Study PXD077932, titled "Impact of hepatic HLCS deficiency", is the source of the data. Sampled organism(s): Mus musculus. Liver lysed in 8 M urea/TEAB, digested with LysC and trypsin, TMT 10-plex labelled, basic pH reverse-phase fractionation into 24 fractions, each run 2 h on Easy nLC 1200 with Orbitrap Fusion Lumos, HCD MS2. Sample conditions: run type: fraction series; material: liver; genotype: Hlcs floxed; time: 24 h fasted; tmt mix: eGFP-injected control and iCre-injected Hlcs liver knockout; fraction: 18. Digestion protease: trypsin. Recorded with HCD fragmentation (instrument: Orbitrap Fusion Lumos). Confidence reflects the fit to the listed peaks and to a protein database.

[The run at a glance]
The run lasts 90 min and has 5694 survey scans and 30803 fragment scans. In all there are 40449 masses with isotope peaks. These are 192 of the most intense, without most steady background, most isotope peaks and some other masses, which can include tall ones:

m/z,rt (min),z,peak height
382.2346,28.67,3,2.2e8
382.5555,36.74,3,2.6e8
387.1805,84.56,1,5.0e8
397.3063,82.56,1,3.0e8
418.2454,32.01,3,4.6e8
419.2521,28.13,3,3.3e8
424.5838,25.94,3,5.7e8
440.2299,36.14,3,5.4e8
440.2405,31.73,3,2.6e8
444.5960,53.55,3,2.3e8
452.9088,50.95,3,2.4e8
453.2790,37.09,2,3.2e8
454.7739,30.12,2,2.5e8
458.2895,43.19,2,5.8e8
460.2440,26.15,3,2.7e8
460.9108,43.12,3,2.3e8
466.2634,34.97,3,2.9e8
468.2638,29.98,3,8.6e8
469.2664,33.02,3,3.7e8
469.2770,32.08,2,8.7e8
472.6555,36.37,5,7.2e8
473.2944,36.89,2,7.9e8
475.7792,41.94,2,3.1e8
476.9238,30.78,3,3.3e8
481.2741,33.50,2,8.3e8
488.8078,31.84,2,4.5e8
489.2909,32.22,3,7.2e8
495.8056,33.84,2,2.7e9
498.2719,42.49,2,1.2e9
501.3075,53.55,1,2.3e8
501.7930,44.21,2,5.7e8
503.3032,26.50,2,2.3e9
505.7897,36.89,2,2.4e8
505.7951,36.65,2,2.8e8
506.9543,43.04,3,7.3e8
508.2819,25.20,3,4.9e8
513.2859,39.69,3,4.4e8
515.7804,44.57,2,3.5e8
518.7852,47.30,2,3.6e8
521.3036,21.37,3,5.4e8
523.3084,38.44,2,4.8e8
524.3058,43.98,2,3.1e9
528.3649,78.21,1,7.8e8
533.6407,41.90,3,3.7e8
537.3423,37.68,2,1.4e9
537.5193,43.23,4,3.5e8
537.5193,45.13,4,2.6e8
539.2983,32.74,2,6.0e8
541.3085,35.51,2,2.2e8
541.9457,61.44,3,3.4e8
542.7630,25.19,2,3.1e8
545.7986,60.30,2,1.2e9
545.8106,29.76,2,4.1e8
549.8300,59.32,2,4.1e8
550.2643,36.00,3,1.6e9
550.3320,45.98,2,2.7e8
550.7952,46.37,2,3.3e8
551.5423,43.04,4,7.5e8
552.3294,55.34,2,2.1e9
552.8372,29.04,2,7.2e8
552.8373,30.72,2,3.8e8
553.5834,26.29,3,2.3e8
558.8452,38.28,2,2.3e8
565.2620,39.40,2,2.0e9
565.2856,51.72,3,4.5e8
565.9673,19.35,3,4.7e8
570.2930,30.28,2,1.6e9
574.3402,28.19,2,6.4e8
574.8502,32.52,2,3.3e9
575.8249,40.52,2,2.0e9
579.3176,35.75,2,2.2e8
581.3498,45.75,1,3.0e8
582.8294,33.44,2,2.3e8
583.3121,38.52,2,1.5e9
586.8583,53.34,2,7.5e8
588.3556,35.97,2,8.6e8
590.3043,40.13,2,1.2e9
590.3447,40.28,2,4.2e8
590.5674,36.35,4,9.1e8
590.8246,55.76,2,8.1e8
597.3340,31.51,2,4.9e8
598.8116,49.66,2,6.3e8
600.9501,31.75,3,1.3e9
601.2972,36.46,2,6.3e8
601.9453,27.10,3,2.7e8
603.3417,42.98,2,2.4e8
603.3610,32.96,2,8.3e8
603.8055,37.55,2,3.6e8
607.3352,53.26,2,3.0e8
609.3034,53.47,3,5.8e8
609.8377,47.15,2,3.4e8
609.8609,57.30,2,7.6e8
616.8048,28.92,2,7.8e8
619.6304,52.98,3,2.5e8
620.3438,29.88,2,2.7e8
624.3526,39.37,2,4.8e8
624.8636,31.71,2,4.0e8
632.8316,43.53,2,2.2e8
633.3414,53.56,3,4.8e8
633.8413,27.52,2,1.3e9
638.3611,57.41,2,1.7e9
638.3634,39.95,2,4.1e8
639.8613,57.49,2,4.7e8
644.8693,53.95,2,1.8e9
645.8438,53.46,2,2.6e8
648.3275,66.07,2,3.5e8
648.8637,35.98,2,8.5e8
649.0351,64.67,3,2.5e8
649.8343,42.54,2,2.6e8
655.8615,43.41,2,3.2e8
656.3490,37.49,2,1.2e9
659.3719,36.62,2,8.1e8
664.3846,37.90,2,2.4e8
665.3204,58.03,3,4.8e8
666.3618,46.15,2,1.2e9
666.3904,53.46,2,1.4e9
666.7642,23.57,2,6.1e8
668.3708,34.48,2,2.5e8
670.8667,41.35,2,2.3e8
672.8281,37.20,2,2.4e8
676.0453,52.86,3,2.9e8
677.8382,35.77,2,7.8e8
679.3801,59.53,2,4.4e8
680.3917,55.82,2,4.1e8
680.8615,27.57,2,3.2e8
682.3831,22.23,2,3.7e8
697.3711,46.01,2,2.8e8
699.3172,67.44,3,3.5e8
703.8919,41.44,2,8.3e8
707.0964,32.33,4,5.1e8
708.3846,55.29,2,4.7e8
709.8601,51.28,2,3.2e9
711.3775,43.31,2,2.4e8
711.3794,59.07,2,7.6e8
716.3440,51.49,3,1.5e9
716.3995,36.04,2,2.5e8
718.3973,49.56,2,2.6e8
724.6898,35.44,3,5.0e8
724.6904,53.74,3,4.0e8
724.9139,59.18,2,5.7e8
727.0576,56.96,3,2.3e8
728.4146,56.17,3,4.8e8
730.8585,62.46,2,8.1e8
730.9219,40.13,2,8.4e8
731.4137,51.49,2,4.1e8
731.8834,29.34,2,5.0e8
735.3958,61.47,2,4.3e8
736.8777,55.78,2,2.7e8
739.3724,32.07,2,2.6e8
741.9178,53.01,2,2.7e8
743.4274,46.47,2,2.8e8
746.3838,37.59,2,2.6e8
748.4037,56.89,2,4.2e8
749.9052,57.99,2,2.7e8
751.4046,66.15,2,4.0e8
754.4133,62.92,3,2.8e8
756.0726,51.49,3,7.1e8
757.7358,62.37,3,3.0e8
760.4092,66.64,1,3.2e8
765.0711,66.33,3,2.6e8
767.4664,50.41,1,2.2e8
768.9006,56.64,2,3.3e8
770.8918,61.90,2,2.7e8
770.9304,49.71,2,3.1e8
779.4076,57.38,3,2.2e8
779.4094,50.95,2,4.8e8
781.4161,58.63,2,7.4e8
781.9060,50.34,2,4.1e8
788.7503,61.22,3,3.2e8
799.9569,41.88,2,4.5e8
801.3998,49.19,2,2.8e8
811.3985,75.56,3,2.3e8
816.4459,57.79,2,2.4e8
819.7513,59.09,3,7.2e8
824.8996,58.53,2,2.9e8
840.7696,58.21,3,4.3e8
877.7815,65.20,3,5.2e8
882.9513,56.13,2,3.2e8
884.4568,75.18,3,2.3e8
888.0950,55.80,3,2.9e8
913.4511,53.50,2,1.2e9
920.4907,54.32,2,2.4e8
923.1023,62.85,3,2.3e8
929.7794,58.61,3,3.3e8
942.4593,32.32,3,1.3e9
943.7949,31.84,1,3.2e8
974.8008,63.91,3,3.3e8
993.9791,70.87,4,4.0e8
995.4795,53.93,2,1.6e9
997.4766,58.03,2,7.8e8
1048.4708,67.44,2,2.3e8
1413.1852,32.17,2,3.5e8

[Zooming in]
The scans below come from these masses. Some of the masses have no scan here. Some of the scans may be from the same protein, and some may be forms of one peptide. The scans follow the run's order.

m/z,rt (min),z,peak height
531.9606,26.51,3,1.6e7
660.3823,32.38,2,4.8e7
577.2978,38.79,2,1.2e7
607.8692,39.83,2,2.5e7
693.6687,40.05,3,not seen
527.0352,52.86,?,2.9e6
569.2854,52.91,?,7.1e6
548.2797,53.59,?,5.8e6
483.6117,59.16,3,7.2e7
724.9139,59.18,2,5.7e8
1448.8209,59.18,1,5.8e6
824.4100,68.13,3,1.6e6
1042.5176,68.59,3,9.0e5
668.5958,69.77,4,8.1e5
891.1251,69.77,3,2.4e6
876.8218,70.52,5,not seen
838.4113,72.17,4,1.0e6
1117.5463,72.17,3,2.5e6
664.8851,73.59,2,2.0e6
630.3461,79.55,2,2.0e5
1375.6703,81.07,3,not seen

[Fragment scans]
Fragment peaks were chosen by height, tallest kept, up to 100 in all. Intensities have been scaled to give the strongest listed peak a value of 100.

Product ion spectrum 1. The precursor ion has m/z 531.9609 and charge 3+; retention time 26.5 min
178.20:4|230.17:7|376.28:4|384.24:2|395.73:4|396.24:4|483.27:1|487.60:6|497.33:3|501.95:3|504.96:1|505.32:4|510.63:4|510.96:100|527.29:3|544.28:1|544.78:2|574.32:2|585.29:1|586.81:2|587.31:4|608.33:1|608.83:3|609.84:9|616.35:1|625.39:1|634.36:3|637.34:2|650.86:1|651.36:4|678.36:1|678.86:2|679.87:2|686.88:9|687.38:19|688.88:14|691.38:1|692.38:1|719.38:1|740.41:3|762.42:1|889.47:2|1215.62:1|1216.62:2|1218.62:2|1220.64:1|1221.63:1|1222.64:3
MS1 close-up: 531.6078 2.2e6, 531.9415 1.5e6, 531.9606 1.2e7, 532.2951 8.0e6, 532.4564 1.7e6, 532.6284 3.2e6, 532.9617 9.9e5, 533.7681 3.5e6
Suggested sequence: [TMT6plex]-M[Oxidation]ALQDREEK[TMT6plex]
Confidence: 0.90
Interpreted peaks:
- 230.17: whole tag
- 376.28: y1
- 384.24: b2-CH4SO
- 395.73: y4^2+
- 497.33: b3-CH4SO
- 505.32: y2
- 510.63: parent-CH4SO^3+
- 616.35: y3-H2O
- 625.39: b4-CH4SO
- 634.36: y3
- 740.41: b5-CH4SO

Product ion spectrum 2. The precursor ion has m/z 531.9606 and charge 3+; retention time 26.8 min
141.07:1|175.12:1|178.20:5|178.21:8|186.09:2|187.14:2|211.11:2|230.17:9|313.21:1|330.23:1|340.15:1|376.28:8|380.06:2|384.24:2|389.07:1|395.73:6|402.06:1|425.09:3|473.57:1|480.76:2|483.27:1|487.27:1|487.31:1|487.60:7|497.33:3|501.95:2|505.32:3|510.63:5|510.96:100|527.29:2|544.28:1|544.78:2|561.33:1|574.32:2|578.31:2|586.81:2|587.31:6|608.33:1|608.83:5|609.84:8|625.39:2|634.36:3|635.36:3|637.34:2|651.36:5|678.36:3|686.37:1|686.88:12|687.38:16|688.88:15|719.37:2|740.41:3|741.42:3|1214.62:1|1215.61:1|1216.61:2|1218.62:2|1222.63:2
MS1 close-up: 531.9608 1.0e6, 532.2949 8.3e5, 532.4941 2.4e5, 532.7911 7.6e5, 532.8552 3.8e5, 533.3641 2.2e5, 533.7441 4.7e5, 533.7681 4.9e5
Same precursor as scan 1 and at about the same time. The peaks in common include that scan's y1, y2, y3 and y4^2+.
Suggested sequence: [TMT6plex]-M[Oxidation]ALQDREEK[TMT6plex]
Confidence: 0.90
Interpreted peaks:
- 230.17: whole tag
- 376.28: y1
- 384.24: b2-CH4SO
- 395.73: y4^2+
- 480.76: b6^2+
- 487.31: y2-H2O
- 497.33: b3-CH4SO
- 505.32: y2
- 510.63: parent-CH4SO^3+
- 561.33: b3
- 625.39: b4-CH4SO
- 634.36: y3
- 740.41: b5-CH4SO

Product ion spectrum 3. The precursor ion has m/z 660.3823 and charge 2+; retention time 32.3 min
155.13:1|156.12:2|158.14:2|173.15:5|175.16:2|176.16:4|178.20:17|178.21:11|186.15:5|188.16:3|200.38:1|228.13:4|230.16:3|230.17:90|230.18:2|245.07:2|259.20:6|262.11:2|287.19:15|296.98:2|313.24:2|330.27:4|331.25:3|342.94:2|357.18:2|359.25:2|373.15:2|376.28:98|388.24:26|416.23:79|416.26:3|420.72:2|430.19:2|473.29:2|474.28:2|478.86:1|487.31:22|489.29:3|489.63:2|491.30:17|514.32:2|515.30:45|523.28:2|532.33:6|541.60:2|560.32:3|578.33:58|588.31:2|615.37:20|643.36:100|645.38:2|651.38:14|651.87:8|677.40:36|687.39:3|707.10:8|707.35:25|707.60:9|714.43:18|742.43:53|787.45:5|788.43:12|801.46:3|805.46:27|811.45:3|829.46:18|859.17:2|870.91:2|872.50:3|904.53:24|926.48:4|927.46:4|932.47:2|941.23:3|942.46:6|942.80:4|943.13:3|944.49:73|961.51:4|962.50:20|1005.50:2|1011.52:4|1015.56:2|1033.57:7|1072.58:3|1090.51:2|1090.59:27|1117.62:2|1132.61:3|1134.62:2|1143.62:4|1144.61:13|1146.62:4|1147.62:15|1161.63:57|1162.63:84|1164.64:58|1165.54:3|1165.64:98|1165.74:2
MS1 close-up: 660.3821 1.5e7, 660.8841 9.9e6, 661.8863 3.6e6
Suggested sequence: [TMT6plex]-GEVQVSDK[TMT6plex]
Confidence: 0.99
Interpreted peaks:
- 228.13: VQ internal
- 230.17: whole tag
- 259.20: a1
- 287.19: b1
- 357.18: EVQ internal
- 359.25: y1-NH3
- 376.28: y1
- 388.24: a2
- 416.23: b2
- 430.19: QVSD internal
- 473.29: y2-H2O
- 474.28: y2-NH3
- 487.31: a3
- 491.30: y2
- 515.30: b3
- 560.32: y3-H2O
- 578.33: y3
- 615.37: a4
- 643.36: b4
- 651.38: parent-H2O^2+
- 651.87: parent-NH3^2+
- 677.40: y4
- 714.43: a5
- 742.43: b5
- 787.45: y5-H2O
- 788.43: y5-NH3
- 801.46: a6
- 805.46: y5
- 811.45: b6-H2O
- 829.46: b6
- 904.53: y6
- 926.48: b7-H2O
- 927.46: b7-NH3
- 944.49: b7
- 1015.56: y7-H2O
- 1033.57: y7

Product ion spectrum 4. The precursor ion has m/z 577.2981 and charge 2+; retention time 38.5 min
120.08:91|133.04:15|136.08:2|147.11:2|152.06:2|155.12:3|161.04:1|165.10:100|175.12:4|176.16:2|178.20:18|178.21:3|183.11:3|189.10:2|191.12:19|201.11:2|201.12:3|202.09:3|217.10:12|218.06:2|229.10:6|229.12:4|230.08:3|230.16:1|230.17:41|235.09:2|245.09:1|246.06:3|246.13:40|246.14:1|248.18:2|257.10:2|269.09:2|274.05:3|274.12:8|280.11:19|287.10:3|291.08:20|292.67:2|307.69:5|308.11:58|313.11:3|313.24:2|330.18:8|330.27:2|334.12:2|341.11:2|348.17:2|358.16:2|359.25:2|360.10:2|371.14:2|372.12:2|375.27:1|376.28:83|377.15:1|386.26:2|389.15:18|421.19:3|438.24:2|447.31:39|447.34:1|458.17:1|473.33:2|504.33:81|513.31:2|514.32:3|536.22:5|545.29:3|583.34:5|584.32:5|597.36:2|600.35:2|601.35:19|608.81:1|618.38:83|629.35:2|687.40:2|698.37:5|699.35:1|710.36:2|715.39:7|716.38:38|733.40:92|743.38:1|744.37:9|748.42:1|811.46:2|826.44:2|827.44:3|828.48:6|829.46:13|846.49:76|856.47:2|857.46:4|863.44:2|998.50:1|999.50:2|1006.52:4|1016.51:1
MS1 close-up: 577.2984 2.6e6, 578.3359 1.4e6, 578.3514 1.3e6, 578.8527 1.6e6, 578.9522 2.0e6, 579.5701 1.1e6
Suggested sequence: FC[Carbamidomethyl]LDNGAK[TMT6plex]
Confidence: 0.99
Interpreted peaks:
- 120.08: F immonium
- 133.04: C(cam) immonium
- 201.12: LD-CO internal
- 229.12: LD internal
- 230.08: DN internal
- 230.17: whole tag
- 246.13: C[Carbamidomethyl]L-CO internal
- 274.12: C[Carbamidomethyl]L internal
- 280.11: a2
- 287.10: DNG internal
- 308.11: b2
- 359.25: y1-NH3
- 376.28: y1
- 389.15: C[Carbamidomethyl]LD internal
- 421.19: b3
- 447.31: y2
- 504.33: y3
- 536.22: b4
- 601.35: y4-NH3
- 618.38: y4
- 715.39: y5-H2O
- 716.38: y5-NH3
- 733.40: y5
- 828.48: y6-H2O
- 829.46: y6-NH3
- 846.49: y6
- 1006.52: y7

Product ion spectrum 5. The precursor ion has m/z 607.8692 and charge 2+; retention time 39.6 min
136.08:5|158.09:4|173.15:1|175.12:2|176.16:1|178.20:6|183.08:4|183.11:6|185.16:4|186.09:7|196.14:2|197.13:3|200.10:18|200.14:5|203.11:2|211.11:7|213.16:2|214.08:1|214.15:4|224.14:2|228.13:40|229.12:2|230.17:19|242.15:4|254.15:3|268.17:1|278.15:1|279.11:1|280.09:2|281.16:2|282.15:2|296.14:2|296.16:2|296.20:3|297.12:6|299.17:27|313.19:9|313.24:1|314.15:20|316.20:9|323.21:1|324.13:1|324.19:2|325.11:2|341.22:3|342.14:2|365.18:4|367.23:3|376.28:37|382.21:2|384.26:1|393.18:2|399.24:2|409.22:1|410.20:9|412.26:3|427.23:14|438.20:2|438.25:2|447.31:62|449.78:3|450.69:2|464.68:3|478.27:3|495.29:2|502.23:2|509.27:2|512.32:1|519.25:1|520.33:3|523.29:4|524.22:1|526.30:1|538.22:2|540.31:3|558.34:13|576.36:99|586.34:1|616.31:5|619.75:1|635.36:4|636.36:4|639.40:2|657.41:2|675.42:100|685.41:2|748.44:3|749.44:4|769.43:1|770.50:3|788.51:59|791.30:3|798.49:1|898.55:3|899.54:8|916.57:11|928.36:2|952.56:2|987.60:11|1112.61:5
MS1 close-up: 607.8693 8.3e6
Suggested sequence: INAQLVEAK[TMT6plex]
Confidence: 0.99
Interpreted peaks:
- 158.09: NA-CO internal
- 185.16: LV-CO internal
- 186.09: NA internal
- 200.10: AQ internal
- 200.14: a2
- 211.11: b2-NH3
- 213.16: LV internal
- 214.15: QL-CO internal
- 228.13: b2
- 229.12: VE internal
- 230.17: whole tag
- 242.15: QL internal
- 281.16: b3-H2O
- 282.15: b3-NH3
- 299.17: b3
- 313.19: AQL internal
- 314.15: NAQ internal
- 341.22: QLV internal
- 376.28: y1
- 399.24: a4
- 409.22: b4-H2O
- 410.20: b4-NH3
- 412.26: AQLV internal
- 427.23: b4
- 447.31: y2
- 449.78: y6-H2O^2+
- 512.32: a5
- 523.29: b5-NH3
- 540.31: b5
- 558.34: y3-H2O
- 576.36: y3
- 657.41: y4-H2O
- 675.42: y4
- 770.50: y5-H2O
- 788.51: y5
- 898.55: y6-H2O
- 899.54: y6-NH3
- 916.57: y6
- 987.60: y7

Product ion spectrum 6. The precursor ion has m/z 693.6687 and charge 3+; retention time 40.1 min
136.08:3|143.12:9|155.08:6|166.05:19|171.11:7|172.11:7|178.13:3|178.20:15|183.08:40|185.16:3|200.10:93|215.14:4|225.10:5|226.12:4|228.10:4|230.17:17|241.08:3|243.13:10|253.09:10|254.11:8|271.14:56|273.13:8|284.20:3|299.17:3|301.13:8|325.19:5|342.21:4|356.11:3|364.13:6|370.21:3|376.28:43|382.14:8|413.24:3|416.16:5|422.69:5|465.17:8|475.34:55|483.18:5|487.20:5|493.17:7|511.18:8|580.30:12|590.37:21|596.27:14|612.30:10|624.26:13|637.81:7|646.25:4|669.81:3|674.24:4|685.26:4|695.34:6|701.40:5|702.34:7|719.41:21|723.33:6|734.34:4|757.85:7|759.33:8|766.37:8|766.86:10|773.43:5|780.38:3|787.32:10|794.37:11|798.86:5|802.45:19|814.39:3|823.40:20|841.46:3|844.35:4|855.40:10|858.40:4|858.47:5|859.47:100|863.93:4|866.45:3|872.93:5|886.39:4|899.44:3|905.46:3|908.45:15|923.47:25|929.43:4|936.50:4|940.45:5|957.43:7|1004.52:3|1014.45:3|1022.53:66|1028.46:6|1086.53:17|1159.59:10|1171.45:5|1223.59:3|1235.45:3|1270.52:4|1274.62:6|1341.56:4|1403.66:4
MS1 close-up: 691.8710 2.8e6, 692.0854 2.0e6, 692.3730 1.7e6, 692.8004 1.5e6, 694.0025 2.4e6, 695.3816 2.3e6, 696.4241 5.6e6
Suggested sequence: AQAVLEEDHYGM[Oxidation]EDVK[TMT6plex]
Confidence: 0.99
Interpreted peaks:
- 136.08: Y immonium
- 172.11: a2
- 183.08: b2-NH3
- 200.10: b2
- 230.17: whole tag
- 254.11: b3-NH3
- 271.14: b3
- 284.20: AVL internal
- 299.17: QAV internal
- 342.21: a4
- 364.13: EDH-H2O internal
- 370.21: b4
- 376.28: y1
- 382.14: EDH internal
- 413.24: AVLE internal
- 416.16: DHY internal
- 475.34: y2
- 487.20: LEED internal
- 511.18: EEDH internal
- 580.30: y8-CH4SO^2+
- 590.37: y3
- 612.30: y8^2+
- 637.81: y9-CH4SO^2+
- 669.81: y9^2+
- 701.40: y4-H2O
- 702.34: y10-CH4SO^2+
- 719.41: y4
- 734.34: y10^2+
- 766.86: y11-CH4SO^2+
- 798.86: y11^2+
- 802.45: y5-CH4SO
- 823.40: y12-CH4SO^2+
- 855.40: y12^2+
- 859.47: y6-CH4SO
- 866.45: y5
- 905.46: y6-H2O
- 908.45: y14-CH4SO^2+
- 923.47: y6
- 940.45: y14^2+
- 1022.53: y7-CH4SO
- 1086.53: y7
- 1159.59: y8-CH4SO
- 1223.59: y8
- 1274.62: y9-CH4SO
- 1403.66: y10-CH4SO

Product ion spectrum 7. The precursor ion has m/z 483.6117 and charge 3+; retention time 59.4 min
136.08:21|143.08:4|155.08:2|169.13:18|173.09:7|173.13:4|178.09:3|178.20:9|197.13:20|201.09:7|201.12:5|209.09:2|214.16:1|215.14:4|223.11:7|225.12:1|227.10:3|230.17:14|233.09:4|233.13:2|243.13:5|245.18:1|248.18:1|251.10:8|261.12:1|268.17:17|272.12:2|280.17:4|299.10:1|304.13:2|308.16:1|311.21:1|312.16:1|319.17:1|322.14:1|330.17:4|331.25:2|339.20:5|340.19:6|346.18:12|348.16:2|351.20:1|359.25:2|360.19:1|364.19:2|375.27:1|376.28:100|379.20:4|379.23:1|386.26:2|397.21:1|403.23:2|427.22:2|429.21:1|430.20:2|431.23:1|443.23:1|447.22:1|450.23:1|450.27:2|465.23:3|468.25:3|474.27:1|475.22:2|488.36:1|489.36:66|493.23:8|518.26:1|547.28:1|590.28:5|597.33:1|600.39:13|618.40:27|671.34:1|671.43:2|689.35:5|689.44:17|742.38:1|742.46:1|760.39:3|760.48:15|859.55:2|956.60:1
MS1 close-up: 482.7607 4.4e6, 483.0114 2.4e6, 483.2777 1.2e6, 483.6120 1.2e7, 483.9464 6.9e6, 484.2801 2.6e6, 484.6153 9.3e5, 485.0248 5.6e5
Suggested sequence: YSLEPVAAELK[TMT6plex]
Confidence: 0.99
Interpreted peaks:
- 136.08: Y immonium
- 143.08: AA internal
- 169.13: PV-CO internal
- 173.09: AE-CO internal
- 173.13: SL-CO internal
- 197.13: PV internal
- 201.09: AE internal
- 201.12: SL internal
- 209.09: EP-H2O internal
- 215.14: LE-CO internal
- 223.11: a2
- 225.12: LE-H2O internal
- 227.10: EP internal
- 230.17: whole tag
- 233.09: b2-H2O
- 243.13: LE internal
- 245.18: y2^2+
- 251.10: b2
- 268.17: PVA internal
- 272.12: AAE internal
- 312.16: SLE-H2O internal
- 330.17: SLE internal
- 339.20: PVAA internal
- 340.19: LEP internal
- 346.18: b3-H2O
- 359.25: y1-NH3
- 364.19: b3
- 376.28: y1
- 397.21: EPVA internal
- 427.22: SLEP internal
- 465.23: a4
- 468.25: PVAAE internal
- 475.22: b4-H2O
- 489.36: y2
- 493.23: b4
- 590.28: b5
- 600.39: y3-H2O
- 618.40: y3
- 671.34: b6-H2O
- 671.43: y4-H2O
- 689.35: b6
- 689.44: y4
- 742.38: b7-H2O
- 742.46: y5-H2O
- 760.39: b7
- 760.48: y5
- 859.55: y6
- 956.60: y7

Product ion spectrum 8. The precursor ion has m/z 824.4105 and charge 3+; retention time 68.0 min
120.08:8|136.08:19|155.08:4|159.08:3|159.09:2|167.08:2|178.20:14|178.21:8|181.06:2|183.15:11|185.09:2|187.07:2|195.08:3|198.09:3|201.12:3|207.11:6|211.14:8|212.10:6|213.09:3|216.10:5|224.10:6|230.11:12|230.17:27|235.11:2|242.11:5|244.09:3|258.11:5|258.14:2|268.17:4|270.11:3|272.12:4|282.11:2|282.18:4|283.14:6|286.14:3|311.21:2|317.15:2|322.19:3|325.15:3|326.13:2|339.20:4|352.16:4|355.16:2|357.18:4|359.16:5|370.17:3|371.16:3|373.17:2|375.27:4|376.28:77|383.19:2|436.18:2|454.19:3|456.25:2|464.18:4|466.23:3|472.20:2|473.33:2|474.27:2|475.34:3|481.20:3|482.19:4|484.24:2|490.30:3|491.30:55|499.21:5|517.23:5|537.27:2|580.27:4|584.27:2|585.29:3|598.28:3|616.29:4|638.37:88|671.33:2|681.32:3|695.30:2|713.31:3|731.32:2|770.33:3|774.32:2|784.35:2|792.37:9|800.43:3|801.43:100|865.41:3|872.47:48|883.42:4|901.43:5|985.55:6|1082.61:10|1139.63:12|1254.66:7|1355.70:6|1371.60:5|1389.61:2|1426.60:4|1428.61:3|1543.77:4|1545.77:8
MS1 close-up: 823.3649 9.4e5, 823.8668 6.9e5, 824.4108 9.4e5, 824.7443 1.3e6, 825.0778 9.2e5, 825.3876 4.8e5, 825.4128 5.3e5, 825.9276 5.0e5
Suggested sequence: GTTQEVDGLSQTDGPLAYFDK[TMT6plex]
Confidence: 0.99
Interpreted peaks:
- 120.08: F immonium
- 136.08: Y immonium
- 155.08: GP internal
- 159.08: b2
- 183.15: PL-CO internal
- 198.09: SQ-H2O internal
- 201.12: LS internal
- 207.11: AY-CO internal
- 211.14: PL internal
- 212.10: TQ-H2O internal
- 216.10: SQ internal
- 230.11: TQ internal
- 230.17: whole tag
- 235.11: AY internal
- 242.11: b3-H2O
- 258.11: QE internal
- 258.14: GLS internal
- 268.17: GPL internal
- 270.11: DGP internal
- 272.12: VDG internal
- 282.18: PLA internal
- 286.14: DGL internal
- 317.15: SQT internal
- 339.20: GPLA internal
- 357.18: QEV internal
- 359.16: TQE internal
- 370.17: b4-H2O
- 371.16: b4-NH3
- 373.17: DGLS internal
- 376.28: y1
- 383.19: DGPL internal
- 472.20: QEVD internal
- 474.27: y2-NH3
- 491.30: y2
- 499.21: b5-H2O
- 517.23: b5
- 598.28: b6-H2O
- 616.29: b6
- 638.37: y3
- 713.31: b7-H2O
- 731.32: b7
- 770.33: b8-H2O
- 801.43: y4
- 872.47: y5
- 883.42: b9-H2O
- 901.43: b9
- 985.55: y6
- 1082.61: y7
- 1139.63: y8
- 1254.66: y9
- 1355.70: y10
- 1371.60: b14-H2O
- 1389.61: b14

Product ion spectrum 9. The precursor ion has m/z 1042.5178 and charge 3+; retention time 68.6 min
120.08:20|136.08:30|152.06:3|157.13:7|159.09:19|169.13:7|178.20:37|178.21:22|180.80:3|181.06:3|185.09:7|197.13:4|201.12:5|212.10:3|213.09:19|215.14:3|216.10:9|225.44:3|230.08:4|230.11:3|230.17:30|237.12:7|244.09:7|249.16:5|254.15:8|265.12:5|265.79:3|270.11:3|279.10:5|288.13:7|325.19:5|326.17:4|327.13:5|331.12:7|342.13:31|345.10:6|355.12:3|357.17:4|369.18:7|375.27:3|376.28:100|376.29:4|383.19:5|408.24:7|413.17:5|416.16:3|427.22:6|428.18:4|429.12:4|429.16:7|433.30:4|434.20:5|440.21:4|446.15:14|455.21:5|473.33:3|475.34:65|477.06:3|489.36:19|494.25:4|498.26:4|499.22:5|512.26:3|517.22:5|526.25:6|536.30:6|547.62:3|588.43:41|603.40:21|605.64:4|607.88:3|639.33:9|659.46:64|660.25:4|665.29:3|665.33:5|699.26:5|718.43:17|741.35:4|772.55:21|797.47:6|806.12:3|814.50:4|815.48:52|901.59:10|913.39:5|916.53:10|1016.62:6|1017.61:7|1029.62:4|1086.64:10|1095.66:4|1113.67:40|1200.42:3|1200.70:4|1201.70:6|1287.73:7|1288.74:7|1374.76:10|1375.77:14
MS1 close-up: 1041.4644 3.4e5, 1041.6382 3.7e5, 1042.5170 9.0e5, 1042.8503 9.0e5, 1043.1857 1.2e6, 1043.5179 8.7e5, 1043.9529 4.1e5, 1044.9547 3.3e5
Suggested sequence: TNDDVDGPVEGAGFTYISSSPDEIALVK[TMT6plex]
Confidence: 0.99
Interpreted peaks:
- 120.08: F immonium
- 136.08: Y immonium
- 169.13: PV-CO internal
- 185.09: SP internal
- 197.13: PV internal
- 201.12: IS internal
- 213.09: PD internal
- 216.10: b2
- 230.08: ND internal
- 230.17: whole tag
- 237.12: TY-CO internal
- 254.15: GPV internal
- 265.12: TY internal
- 270.11: DGP internal
- 326.17: PVE internal
- 331.12: b3
- 342.13: PDE internal
- 345.10: NDD internal
- 357.17: VEGA internal
- 369.18: VDGP internal
- 376.28: y1
- 383.19: GPVE internal
- 429.12: b4-NH3
- 429.16: SPDE internal
- 446.15: b4
- 455.21: PDEI internal
- 475.34: y2
- 526.25: PDEIA internal
- 588.43: y3
- 639.33: PDEIAL internal
- 659.46: y4
- 660.25: b6
- 699.26: b7-H2O
- 772.55: y5
- 901.59: y6
- 913.39: b9
- 1016.62: y7
- 1095.66: y8-H2O
- 1113.67: y8
- 1200.70: y9
- 1201.70: y9 iso1
- 1287.73: y10
- 1288.74: y10 iso1
- 1374.76: y11
- 1375.77: y11 iso1

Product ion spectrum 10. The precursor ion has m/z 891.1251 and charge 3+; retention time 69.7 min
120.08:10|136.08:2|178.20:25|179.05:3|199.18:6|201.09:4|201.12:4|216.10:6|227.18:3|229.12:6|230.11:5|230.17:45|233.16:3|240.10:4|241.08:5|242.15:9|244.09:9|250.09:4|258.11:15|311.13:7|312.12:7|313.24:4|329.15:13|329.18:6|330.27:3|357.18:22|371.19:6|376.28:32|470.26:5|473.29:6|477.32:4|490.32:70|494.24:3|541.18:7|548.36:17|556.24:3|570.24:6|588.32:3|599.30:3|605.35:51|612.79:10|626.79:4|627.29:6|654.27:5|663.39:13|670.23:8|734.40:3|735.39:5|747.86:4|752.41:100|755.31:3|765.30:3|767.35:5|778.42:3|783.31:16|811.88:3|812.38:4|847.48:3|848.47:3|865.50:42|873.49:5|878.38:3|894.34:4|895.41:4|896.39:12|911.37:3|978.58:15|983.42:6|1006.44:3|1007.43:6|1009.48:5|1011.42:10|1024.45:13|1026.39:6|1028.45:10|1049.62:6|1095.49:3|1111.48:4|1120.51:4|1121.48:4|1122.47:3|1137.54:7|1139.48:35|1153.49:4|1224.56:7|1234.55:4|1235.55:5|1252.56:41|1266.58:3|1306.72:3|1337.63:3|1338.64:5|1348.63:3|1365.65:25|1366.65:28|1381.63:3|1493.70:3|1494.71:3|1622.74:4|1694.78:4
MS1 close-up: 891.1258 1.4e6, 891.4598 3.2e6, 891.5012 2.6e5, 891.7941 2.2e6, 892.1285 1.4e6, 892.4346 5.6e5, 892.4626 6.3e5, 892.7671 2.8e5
Suggested sequence: IDQLEC[Carbamidomethyl]DHQLIQEALIFDNK[TMT6plex]
Confidence: 0.95
Interpreted peaks:
- 120.08: F immonium
- 199.18: LI-CO internal
- 201.09: EA internal
- 201.12: a2
- 216.10: DQ-CO internal
- 227.18: LI internal
- 229.12: b2
- 230.11: QE-CO internal
- 230.17: whole tag
- 240.10: QE-H2O internal
- 242.15: QL internal
- 244.09: DQ internal
- 258.11: QE internal
- 311.13: QEA-H2O internal
- 329.15: QEA internal
- 329.18: a3
- 357.18: b3
- 371.19: QLE internal
- 376.28: y1
- 470.26: b4
- 473.29: y2-NH3
- 490.32: y2
- 494.24: DHQL internal
- 541.18: C[Carbamidomethyl]DHQ internal
- 570.24: b9^2+
- 588.32: y3-NH3
- 599.30: b5
- 605.35: y3
- 626.79: b10^2+
- 734.40: y4-H2O
- 735.39: y4-NH3
- 752.41: y4
- 811.88: b13^2+
- 812.38: b13^2+ iso1
- 848.47: y5-NH3
- 865.50: y5
- 978.58: y6
- 983.42: a8
- 1011.42: b8
- 1049.62: y7
- 1111.48: a9
- 1121.48: b9-H2O
- 1139.48: b9
- 1224.56: a10
- 1234.55: b10-H2O
- 1235.55: b10-H2O iso1
- 1252.56: b10
- 1306.72: y9
- 1365.65: b11
- 1366.65: b11 iso1
- 1493.70: b12
- 1494.71: b12 iso1
- 1622.74: b13

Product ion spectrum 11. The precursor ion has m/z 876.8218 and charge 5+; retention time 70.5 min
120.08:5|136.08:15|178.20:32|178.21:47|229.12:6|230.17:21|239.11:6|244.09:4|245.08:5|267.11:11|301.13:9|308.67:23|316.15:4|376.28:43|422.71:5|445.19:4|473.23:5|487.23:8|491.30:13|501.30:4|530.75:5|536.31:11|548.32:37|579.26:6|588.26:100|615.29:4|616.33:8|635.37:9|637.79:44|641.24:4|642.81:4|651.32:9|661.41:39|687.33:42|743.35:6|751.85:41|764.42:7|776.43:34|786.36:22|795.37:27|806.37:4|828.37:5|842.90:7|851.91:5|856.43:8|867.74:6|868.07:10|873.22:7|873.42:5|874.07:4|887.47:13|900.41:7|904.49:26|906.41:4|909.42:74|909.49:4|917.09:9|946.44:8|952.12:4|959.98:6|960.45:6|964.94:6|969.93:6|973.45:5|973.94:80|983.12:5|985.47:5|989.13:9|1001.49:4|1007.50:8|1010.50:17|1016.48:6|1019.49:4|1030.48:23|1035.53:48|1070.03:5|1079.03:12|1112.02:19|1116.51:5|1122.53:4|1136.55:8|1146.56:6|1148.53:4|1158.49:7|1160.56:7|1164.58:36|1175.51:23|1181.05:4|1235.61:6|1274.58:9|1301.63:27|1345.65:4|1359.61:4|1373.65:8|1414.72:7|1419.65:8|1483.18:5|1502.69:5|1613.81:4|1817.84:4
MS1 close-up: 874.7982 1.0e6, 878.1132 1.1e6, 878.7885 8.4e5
Suggested sequence: [TMT6plex]-RDDNNESDVVESLDEIYHTGTFAQIHEMQDLGDK[TMT6plex] at M+1
Confidence: 0.99
Interpreted peaks:
- 120.08: F immonium
- 136.08: Y immonium
- 229.12: VE internal
- 230.17: whole tag
- 239.11: HT internal
- 244.09: NE internal
- 245.08: DE internal
- 267.11: HE internal
- 301.13: YH internal
- 308.67: b3^2+
- 316.15: VES internal
- 376.28: y1
- 422.71: b5^2+
- 445.19: ESLD internal
- 487.23: b6^2+
- 491.30: y2
- 501.30: b2
- 530.75: b7^2+
- 548.32: y3
- 579.26: b8-H2O^2+
- 588.26: b8^2+
- 616.33: b3
- 637.79: b9^2+
- 642.81: y9-NH3^2+
- 651.32: y9^2+
- 661.41: y4
- 687.33: b10^2+
- 751.85: b11^2+
- 776.43: y5
- 786.36: b12-H2O^2+
- 795.37: b12^2+
- 842.90: b13-H2O^2+
- 851.91: b13^2+
- 873.22: parent-NH3^5+
- 873.42: parent-NH3^5+ iso1
- 887.47: y6-NH3
- 900.41: b14-H2O^2+
- 904.49: y6
- 909.42: b14^2+
- 946.44: b23^3+
- 959.98: y15^2+
- 964.94: b15-H2O^2+
- 973.45: b6
- 973.94: b15^2+
- 989.13: b24^3+
- 1001.49: y16-H2O^2+
- 1010.50: y16^2+
- 1030.48: b16^2+
- 1035.53: y7
- 1070.03: y17-H2O^2+
- 1079.03: y17^2+
- 1112.02: b17^2+
- 1146.56: y8-H2O
- 1158.49: b8-NH3
- 1160.56: y18^2+
- 1164.58: y8
- 1175.51: b8
- 1274.58: b9
- 1301.63: y9
- 1345.65: a10
- 1373.65: b10
- 1414.72: y10
- 1483.18: b24^2+
- 1502.69: b11
- 1613.81: y12
- 1817.84: b14

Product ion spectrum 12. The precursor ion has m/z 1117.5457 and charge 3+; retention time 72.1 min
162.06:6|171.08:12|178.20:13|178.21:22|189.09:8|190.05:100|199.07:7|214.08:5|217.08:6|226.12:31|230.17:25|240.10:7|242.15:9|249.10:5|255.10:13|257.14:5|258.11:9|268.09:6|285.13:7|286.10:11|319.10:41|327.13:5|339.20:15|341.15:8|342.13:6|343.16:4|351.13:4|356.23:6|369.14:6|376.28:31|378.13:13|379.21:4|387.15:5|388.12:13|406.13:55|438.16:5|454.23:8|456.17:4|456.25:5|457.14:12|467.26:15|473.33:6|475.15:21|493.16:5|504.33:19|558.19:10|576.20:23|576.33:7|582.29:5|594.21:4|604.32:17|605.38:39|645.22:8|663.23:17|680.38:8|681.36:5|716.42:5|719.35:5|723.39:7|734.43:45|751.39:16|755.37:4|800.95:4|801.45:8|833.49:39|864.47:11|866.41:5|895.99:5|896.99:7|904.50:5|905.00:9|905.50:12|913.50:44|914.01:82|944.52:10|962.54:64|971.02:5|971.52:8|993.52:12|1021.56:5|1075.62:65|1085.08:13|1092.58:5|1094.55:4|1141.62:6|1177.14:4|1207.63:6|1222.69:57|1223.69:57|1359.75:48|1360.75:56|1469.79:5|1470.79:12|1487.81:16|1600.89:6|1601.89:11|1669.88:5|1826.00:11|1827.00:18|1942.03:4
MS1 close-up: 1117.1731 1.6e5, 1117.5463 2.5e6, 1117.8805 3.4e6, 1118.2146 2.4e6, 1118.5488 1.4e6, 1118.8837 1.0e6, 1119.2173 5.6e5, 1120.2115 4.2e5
Suggested sequence: [Acetyl]-M[Oxidation]ESSTSSSGSALGAVDPQLQHFIEVETQK[TMT6plex]
Confidence: 0.99
Interpreted peaks:
- 162.06: a1
- 171.08: ST-H2O internal
- 189.09: ST internal
- 190.05: b1
- 199.07: ES-H2O internal
- 217.08: ES internal
- 226.12: PQ internal
- 230.17: whole tag
- 242.15: QL internal
- 255.10: b2-CH4SO
- 257.14: HF-CO internal
- 285.13: HF internal
- 319.10: b2
- 339.20: PQL internal
- 341.15: DPQ internal
- 342.13: b3-CH4SO
- 343.16: GAVD internal
- 376.28: y1
- 378.13: a3
- 379.21: LQH internal
- 388.12: b3-H2O
- 406.13: b3
- 454.23: DPQL internal
- 467.26: PQLQ internal
- 475.15: b4-H2O
- 493.16: b4
- 504.33: y2
- 576.20: b5-H2O
- 594.21: b5
- 604.32: PQLQH internal
- 605.38: y3
- 663.23: b6-H2O
- 680.38: y9^2+
- 716.42: y4-H2O
- 734.43: y4
- 751.39: PQLQHF internal
- 800.95: y11^2+
- 801.45: y11^2+ iso1
- 833.49: y5
- 904.50: y13-H2O^2+
- 905.00: y13-NH3^2+
- 905.50: y13-NH3^2+ iso1
- 913.50: y13^2+
- 914.01: y13^2+ iso1
- 944.52: y6-H2O
- 962.54: y6
- 971.02: y14^2+
- 971.52: y14^2+ iso1
- 1075.62: y7
- 1222.69: y8
- 1223.69: y8 iso1
- 1359.75: y9
- 1360.75: y9 iso1
- 1469.79: y10-H2O
- 1470.79: y10-NH3
- 1487.81: y10
- 1600.89: y11
- 1601.89: y11 iso1
- 1826.00: y13
- 1827.00: y13 iso1

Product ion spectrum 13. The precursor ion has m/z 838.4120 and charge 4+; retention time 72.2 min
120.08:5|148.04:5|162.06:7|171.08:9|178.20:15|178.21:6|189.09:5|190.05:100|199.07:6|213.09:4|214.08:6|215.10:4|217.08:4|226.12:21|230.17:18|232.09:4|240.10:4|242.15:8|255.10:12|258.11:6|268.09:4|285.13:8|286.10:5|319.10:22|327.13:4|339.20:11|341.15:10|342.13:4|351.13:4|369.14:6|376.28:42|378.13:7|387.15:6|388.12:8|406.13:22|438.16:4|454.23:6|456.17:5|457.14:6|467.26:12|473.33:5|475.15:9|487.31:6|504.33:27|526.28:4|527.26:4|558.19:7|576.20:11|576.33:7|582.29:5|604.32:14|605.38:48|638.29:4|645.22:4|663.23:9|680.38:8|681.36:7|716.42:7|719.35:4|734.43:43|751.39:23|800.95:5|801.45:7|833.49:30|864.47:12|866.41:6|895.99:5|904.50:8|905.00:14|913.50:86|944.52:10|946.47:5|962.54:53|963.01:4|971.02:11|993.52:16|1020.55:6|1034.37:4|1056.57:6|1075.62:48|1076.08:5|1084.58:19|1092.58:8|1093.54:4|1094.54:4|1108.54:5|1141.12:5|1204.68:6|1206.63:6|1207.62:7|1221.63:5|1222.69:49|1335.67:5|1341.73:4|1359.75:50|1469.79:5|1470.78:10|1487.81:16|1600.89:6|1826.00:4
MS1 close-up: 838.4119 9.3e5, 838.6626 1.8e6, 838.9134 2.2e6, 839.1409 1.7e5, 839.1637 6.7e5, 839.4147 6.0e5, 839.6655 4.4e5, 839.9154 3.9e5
Same neutral mass as scan 12, at another charge and at about the same time. Recurring here: that scan's y9, y9^2+, y10, y11, y11^2+, y13, y13^2+ and y14^2+.
Suggested sequence: [Acetyl]-M[Oxidation]ESSTSSSGSALGAVDPQLQHFIEVETQK[TMT6plex]
Confidence: 0.99
Interpreted peaks:
- 120.08: F immonium
- 162.06: a1
- 171.08: ST-H2O internal
- 189.09: ST internal
- 190.05: b1
- 199.07: ES-H2O internal
- 213.09: DP internal
- 214.08: SSG-H2O internal
- 215.10: VD internal
- 217.08: ES internal
- 226.12: PQ internal
- 230.17: whole tag
- 232.09: SSG internal
- 242.15: QL internal
- 255.10: b2-CH4SO
- 285.13: HF internal
- 319.10: b2
- 339.20: PQL internal
- 341.15: DPQ internal
- 342.13: b3-CH4SO
- 376.28: y1
- 378.13: a3
- 388.12: b3-H2O
- 406.13: b3
- 454.23: DPQL internal
- 467.26: PQLQ internal
- 475.15: b4-H2O
- 487.31: y2-NH3
- 504.33: y2
- 526.28: LQHF internal
- 527.26: HFIE internal
- 576.20: b5-H2O
- 604.32: PQLQH internal
- 605.38: y3
- 663.23: b6-H2O
- 680.38: y9^2+
- 716.42: y4-H2O
- 734.43: y4
- 751.39: PQLQHF internal
- 800.95: y11^2+
- 801.45: y11^2+ iso1
- 833.49: y5
- 904.50: y13-H2O^2+
- 905.00: y13-NH3^2+
- 913.50: y13^2+
- 944.52: y6-H2O
- 962.54: y6
- 971.02: y14^2+
- 1020.55: y15^2+
- 1075.62: y7
- 1076.08: y17-NH3^2+
- 1084.58: y17^2+
- 1141.12: y18^2+
- 1204.68: y8-H2O
- 1222.69: y8
- 1341.73: y9-H2O
- 1359.75: y9
- 1469.79: y10-H2O
- 1470.78: y10-NH3
- 1487.81: y10
- 1600.89: y11
- 1826.00: y13

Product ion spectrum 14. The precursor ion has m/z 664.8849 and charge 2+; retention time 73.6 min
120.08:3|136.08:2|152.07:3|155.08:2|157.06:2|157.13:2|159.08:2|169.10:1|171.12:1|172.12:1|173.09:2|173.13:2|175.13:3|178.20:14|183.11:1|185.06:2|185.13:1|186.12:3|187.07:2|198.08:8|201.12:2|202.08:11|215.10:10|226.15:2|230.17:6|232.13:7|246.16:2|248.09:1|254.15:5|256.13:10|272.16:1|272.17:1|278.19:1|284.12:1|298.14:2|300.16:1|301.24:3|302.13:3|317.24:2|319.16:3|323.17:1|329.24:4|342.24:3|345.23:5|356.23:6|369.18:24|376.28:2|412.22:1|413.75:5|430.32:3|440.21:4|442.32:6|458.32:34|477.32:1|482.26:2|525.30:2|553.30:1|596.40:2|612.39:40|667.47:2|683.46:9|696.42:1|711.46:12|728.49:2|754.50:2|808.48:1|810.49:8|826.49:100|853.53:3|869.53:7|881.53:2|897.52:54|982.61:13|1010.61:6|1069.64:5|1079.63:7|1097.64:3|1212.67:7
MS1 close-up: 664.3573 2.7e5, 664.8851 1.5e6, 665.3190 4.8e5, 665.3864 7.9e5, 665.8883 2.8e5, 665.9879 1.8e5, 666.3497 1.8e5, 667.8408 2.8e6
Suggested sequence: [TMT6plex]-VLP[Oxidation]GVDALSNV
Confidence: 0.65
Interpreted peaks:
- 157.13: AL-CO internal
- 159.08: DA-CO internal
- 173.13: LS-CO internal
- 183.11: LS-H2O internal
- 185.13: AL internal
- 187.07: DA internal
- 201.12: LS internal
- 202.08: SN internal
- 215.10: y2-NH3
- 230.17: whole tag
- 232.13: y2
- 254.15: ALS-H2O internal
- 272.16: ALS internal
- 300.16: DAL internal
- 301.24: a1
- 302.13: y3-NH3
- 319.16: y3
- 329.24: b1
- 442.32: b2
- 612.39: b4
- 683.46: a5
- 711.46: b5
- 808.48: b6-H2O
- 826.49: b6
- 869.53: a7
- 897.52: b7
- 982.61: a8
- 1010.61: b8
- 1069.64: a9
- 1079.63: b9-H2O
- 1097.64: b9

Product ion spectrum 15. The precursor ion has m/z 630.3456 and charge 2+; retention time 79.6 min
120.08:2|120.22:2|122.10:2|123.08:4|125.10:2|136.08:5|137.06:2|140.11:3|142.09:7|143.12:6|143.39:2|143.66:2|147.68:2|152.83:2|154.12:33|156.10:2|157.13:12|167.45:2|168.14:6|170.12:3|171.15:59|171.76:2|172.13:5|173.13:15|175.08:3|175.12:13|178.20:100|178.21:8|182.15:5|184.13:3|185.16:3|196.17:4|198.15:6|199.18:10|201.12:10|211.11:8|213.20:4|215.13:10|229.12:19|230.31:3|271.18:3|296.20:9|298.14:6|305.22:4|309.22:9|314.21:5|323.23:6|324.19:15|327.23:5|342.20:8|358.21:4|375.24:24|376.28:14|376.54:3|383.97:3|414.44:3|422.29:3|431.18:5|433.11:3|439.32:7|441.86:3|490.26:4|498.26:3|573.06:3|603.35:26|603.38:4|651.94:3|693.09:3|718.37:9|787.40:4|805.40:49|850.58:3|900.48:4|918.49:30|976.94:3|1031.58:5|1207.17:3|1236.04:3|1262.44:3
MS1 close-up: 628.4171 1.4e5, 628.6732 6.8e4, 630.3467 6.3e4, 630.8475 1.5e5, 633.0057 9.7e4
Suggested sequence: [Acetyl]-VSLISDLDSLR
Confidence: 0.99
Interpreted peaks:
- 142.09: b1
- 175.12: y1
- 201.12: a2
- 211.11: b2-H2O
- 229.12: b2
- 271.18: y2-NH3
- 314.21: a3
- 324.19: b3-H2O
- 342.20: b3
- 358.21: y3-NH3
- 375.24: y3
- 431.18: SDLD internal
- 490.26: y4
- 603.35: y5
- 718.37: y6
- 787.40: y7-H2O
- 805.40: y7
- 900.48: y8-H2O
- 918.49: y8
- 1031.58: y9

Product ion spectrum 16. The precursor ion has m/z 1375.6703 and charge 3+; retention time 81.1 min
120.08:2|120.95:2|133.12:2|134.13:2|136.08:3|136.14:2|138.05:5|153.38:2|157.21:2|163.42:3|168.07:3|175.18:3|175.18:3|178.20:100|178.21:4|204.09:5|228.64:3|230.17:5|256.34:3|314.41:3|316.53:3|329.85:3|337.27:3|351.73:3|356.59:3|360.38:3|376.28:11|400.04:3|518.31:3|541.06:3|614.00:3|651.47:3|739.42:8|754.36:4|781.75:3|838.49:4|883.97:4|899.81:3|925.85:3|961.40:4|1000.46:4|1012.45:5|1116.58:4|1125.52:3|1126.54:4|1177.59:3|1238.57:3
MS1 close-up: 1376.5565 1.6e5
Suggested sequence: [TMT6plex]-DFFDEEINEGALVNTSDLNEELGQVDYVFTDK[TMT6plex] at M+1
Confidence: 0.60
Interpreted peaks:
- 120.08: F immonium
- 136.08: Y immonium
- 230.17: whole tag
- 376.28: y1
- 739.42: y4
- 754.36: b4
- 838.49: y5
- 1012.45: b6
- 1116.58: y7
- 1125.52: b7

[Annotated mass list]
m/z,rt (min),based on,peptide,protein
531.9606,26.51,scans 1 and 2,[TMT6plex]-M[Oxidation]ALQDREEK[TMT6plex],Atp11c
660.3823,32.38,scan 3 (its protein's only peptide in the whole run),[TMT6plex]-GEVQVSDK[TMT6plex],Sbds (rests on one peptide)
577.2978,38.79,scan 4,FC[Carbamidomethyl]LDNGAK[TMT6plex],Pgk1
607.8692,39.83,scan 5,INAQLVEAK[TMT6plex],Atp11c
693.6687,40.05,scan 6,AQAVLEEDHYGM[Oxidation]EDVK[TMT6plex],Lonp1
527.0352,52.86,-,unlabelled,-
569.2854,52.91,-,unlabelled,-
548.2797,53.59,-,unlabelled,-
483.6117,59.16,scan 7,YSLEPVAAELK[TMT6plex],Pgk1
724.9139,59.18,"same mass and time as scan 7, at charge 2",YSLEPVAAELK[TMT6plex],Pgk1
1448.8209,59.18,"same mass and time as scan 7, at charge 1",YSLEPVAAELK[TMT6plex],Pgk1
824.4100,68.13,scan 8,GTTQEVDGLSQTDGPLAYFDK[TMT6plex],Atp11c
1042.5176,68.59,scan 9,TNDDVDGPVEGAGFTYISSSPDEIALVK[TMT6plex],Atp11c
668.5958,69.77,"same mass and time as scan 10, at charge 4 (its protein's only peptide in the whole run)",IDQLEC[Carbamidomethyl]DHQLIQEALIFDNK[TMT6plex],Actn1 (rests on one peptide)
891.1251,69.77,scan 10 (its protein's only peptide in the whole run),IDQLEC[Carbamidomethyl]DHQLIQEALIFDNK[TMT6plex],Actn1 (rests on one peptide)
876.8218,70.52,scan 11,[TMT6plex]-RDDNNESDVVESLDEIYHTGTFAQIHEMQDLGDK[TMT6plex] at M+1,Lonp1
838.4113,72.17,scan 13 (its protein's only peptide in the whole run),[Acetyl]-M[Oxidation]ESSTSSSGSALGAVDPQLQHFIEVETQK[TMT6plex],Timm8a1 (rests on one peptide)
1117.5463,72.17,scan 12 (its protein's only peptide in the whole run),[Acetyl]-M[Oxidation]ESSTSSSGSALGAVDPQLQHFIEVETQK[TMT6plex],Timm8a1 (rests on one peptide)
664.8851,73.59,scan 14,[TMT6plex]-VLP[Oxidation]GVDALSNV (uncertain),"Pgk1, if the peptide is right"
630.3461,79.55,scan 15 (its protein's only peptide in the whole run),[Acetyl]-VSLISDLDSLR,Celf2 (or a close relative) (rests on one peptide)
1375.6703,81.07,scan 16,[TMT6plex]-DFFDEEINEGALVNTSDLNEELGQVDYVFTDK[TMT6plex] at M+1 (uncertain),"Atp11c, if the peptide is right"

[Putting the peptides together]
- Scans 1, 2, 5, 8 and 9: 4 peptides of Phospholipid-transporting ATPase 11C (Atp11c, Q9QZW0). These scans cover residues 433-453, 476-503 and 611-628 of its 1129 residues. Scan 16 may belong here too.
- Scans 4 and 7: 2 peptides of Phosphoglycerate kinase 1 (Pgk1, P09411). These scans cover residues 49-56 and 76-86 of its 417 residues. Scan 14 may belong here too.
- Scans 6 and 11: 2 peptides of Lon protease homolog, mitochondrial (Lonp1, Q8CGK3). These scans cover residues 158-191 and 472-487 of its 949 residues.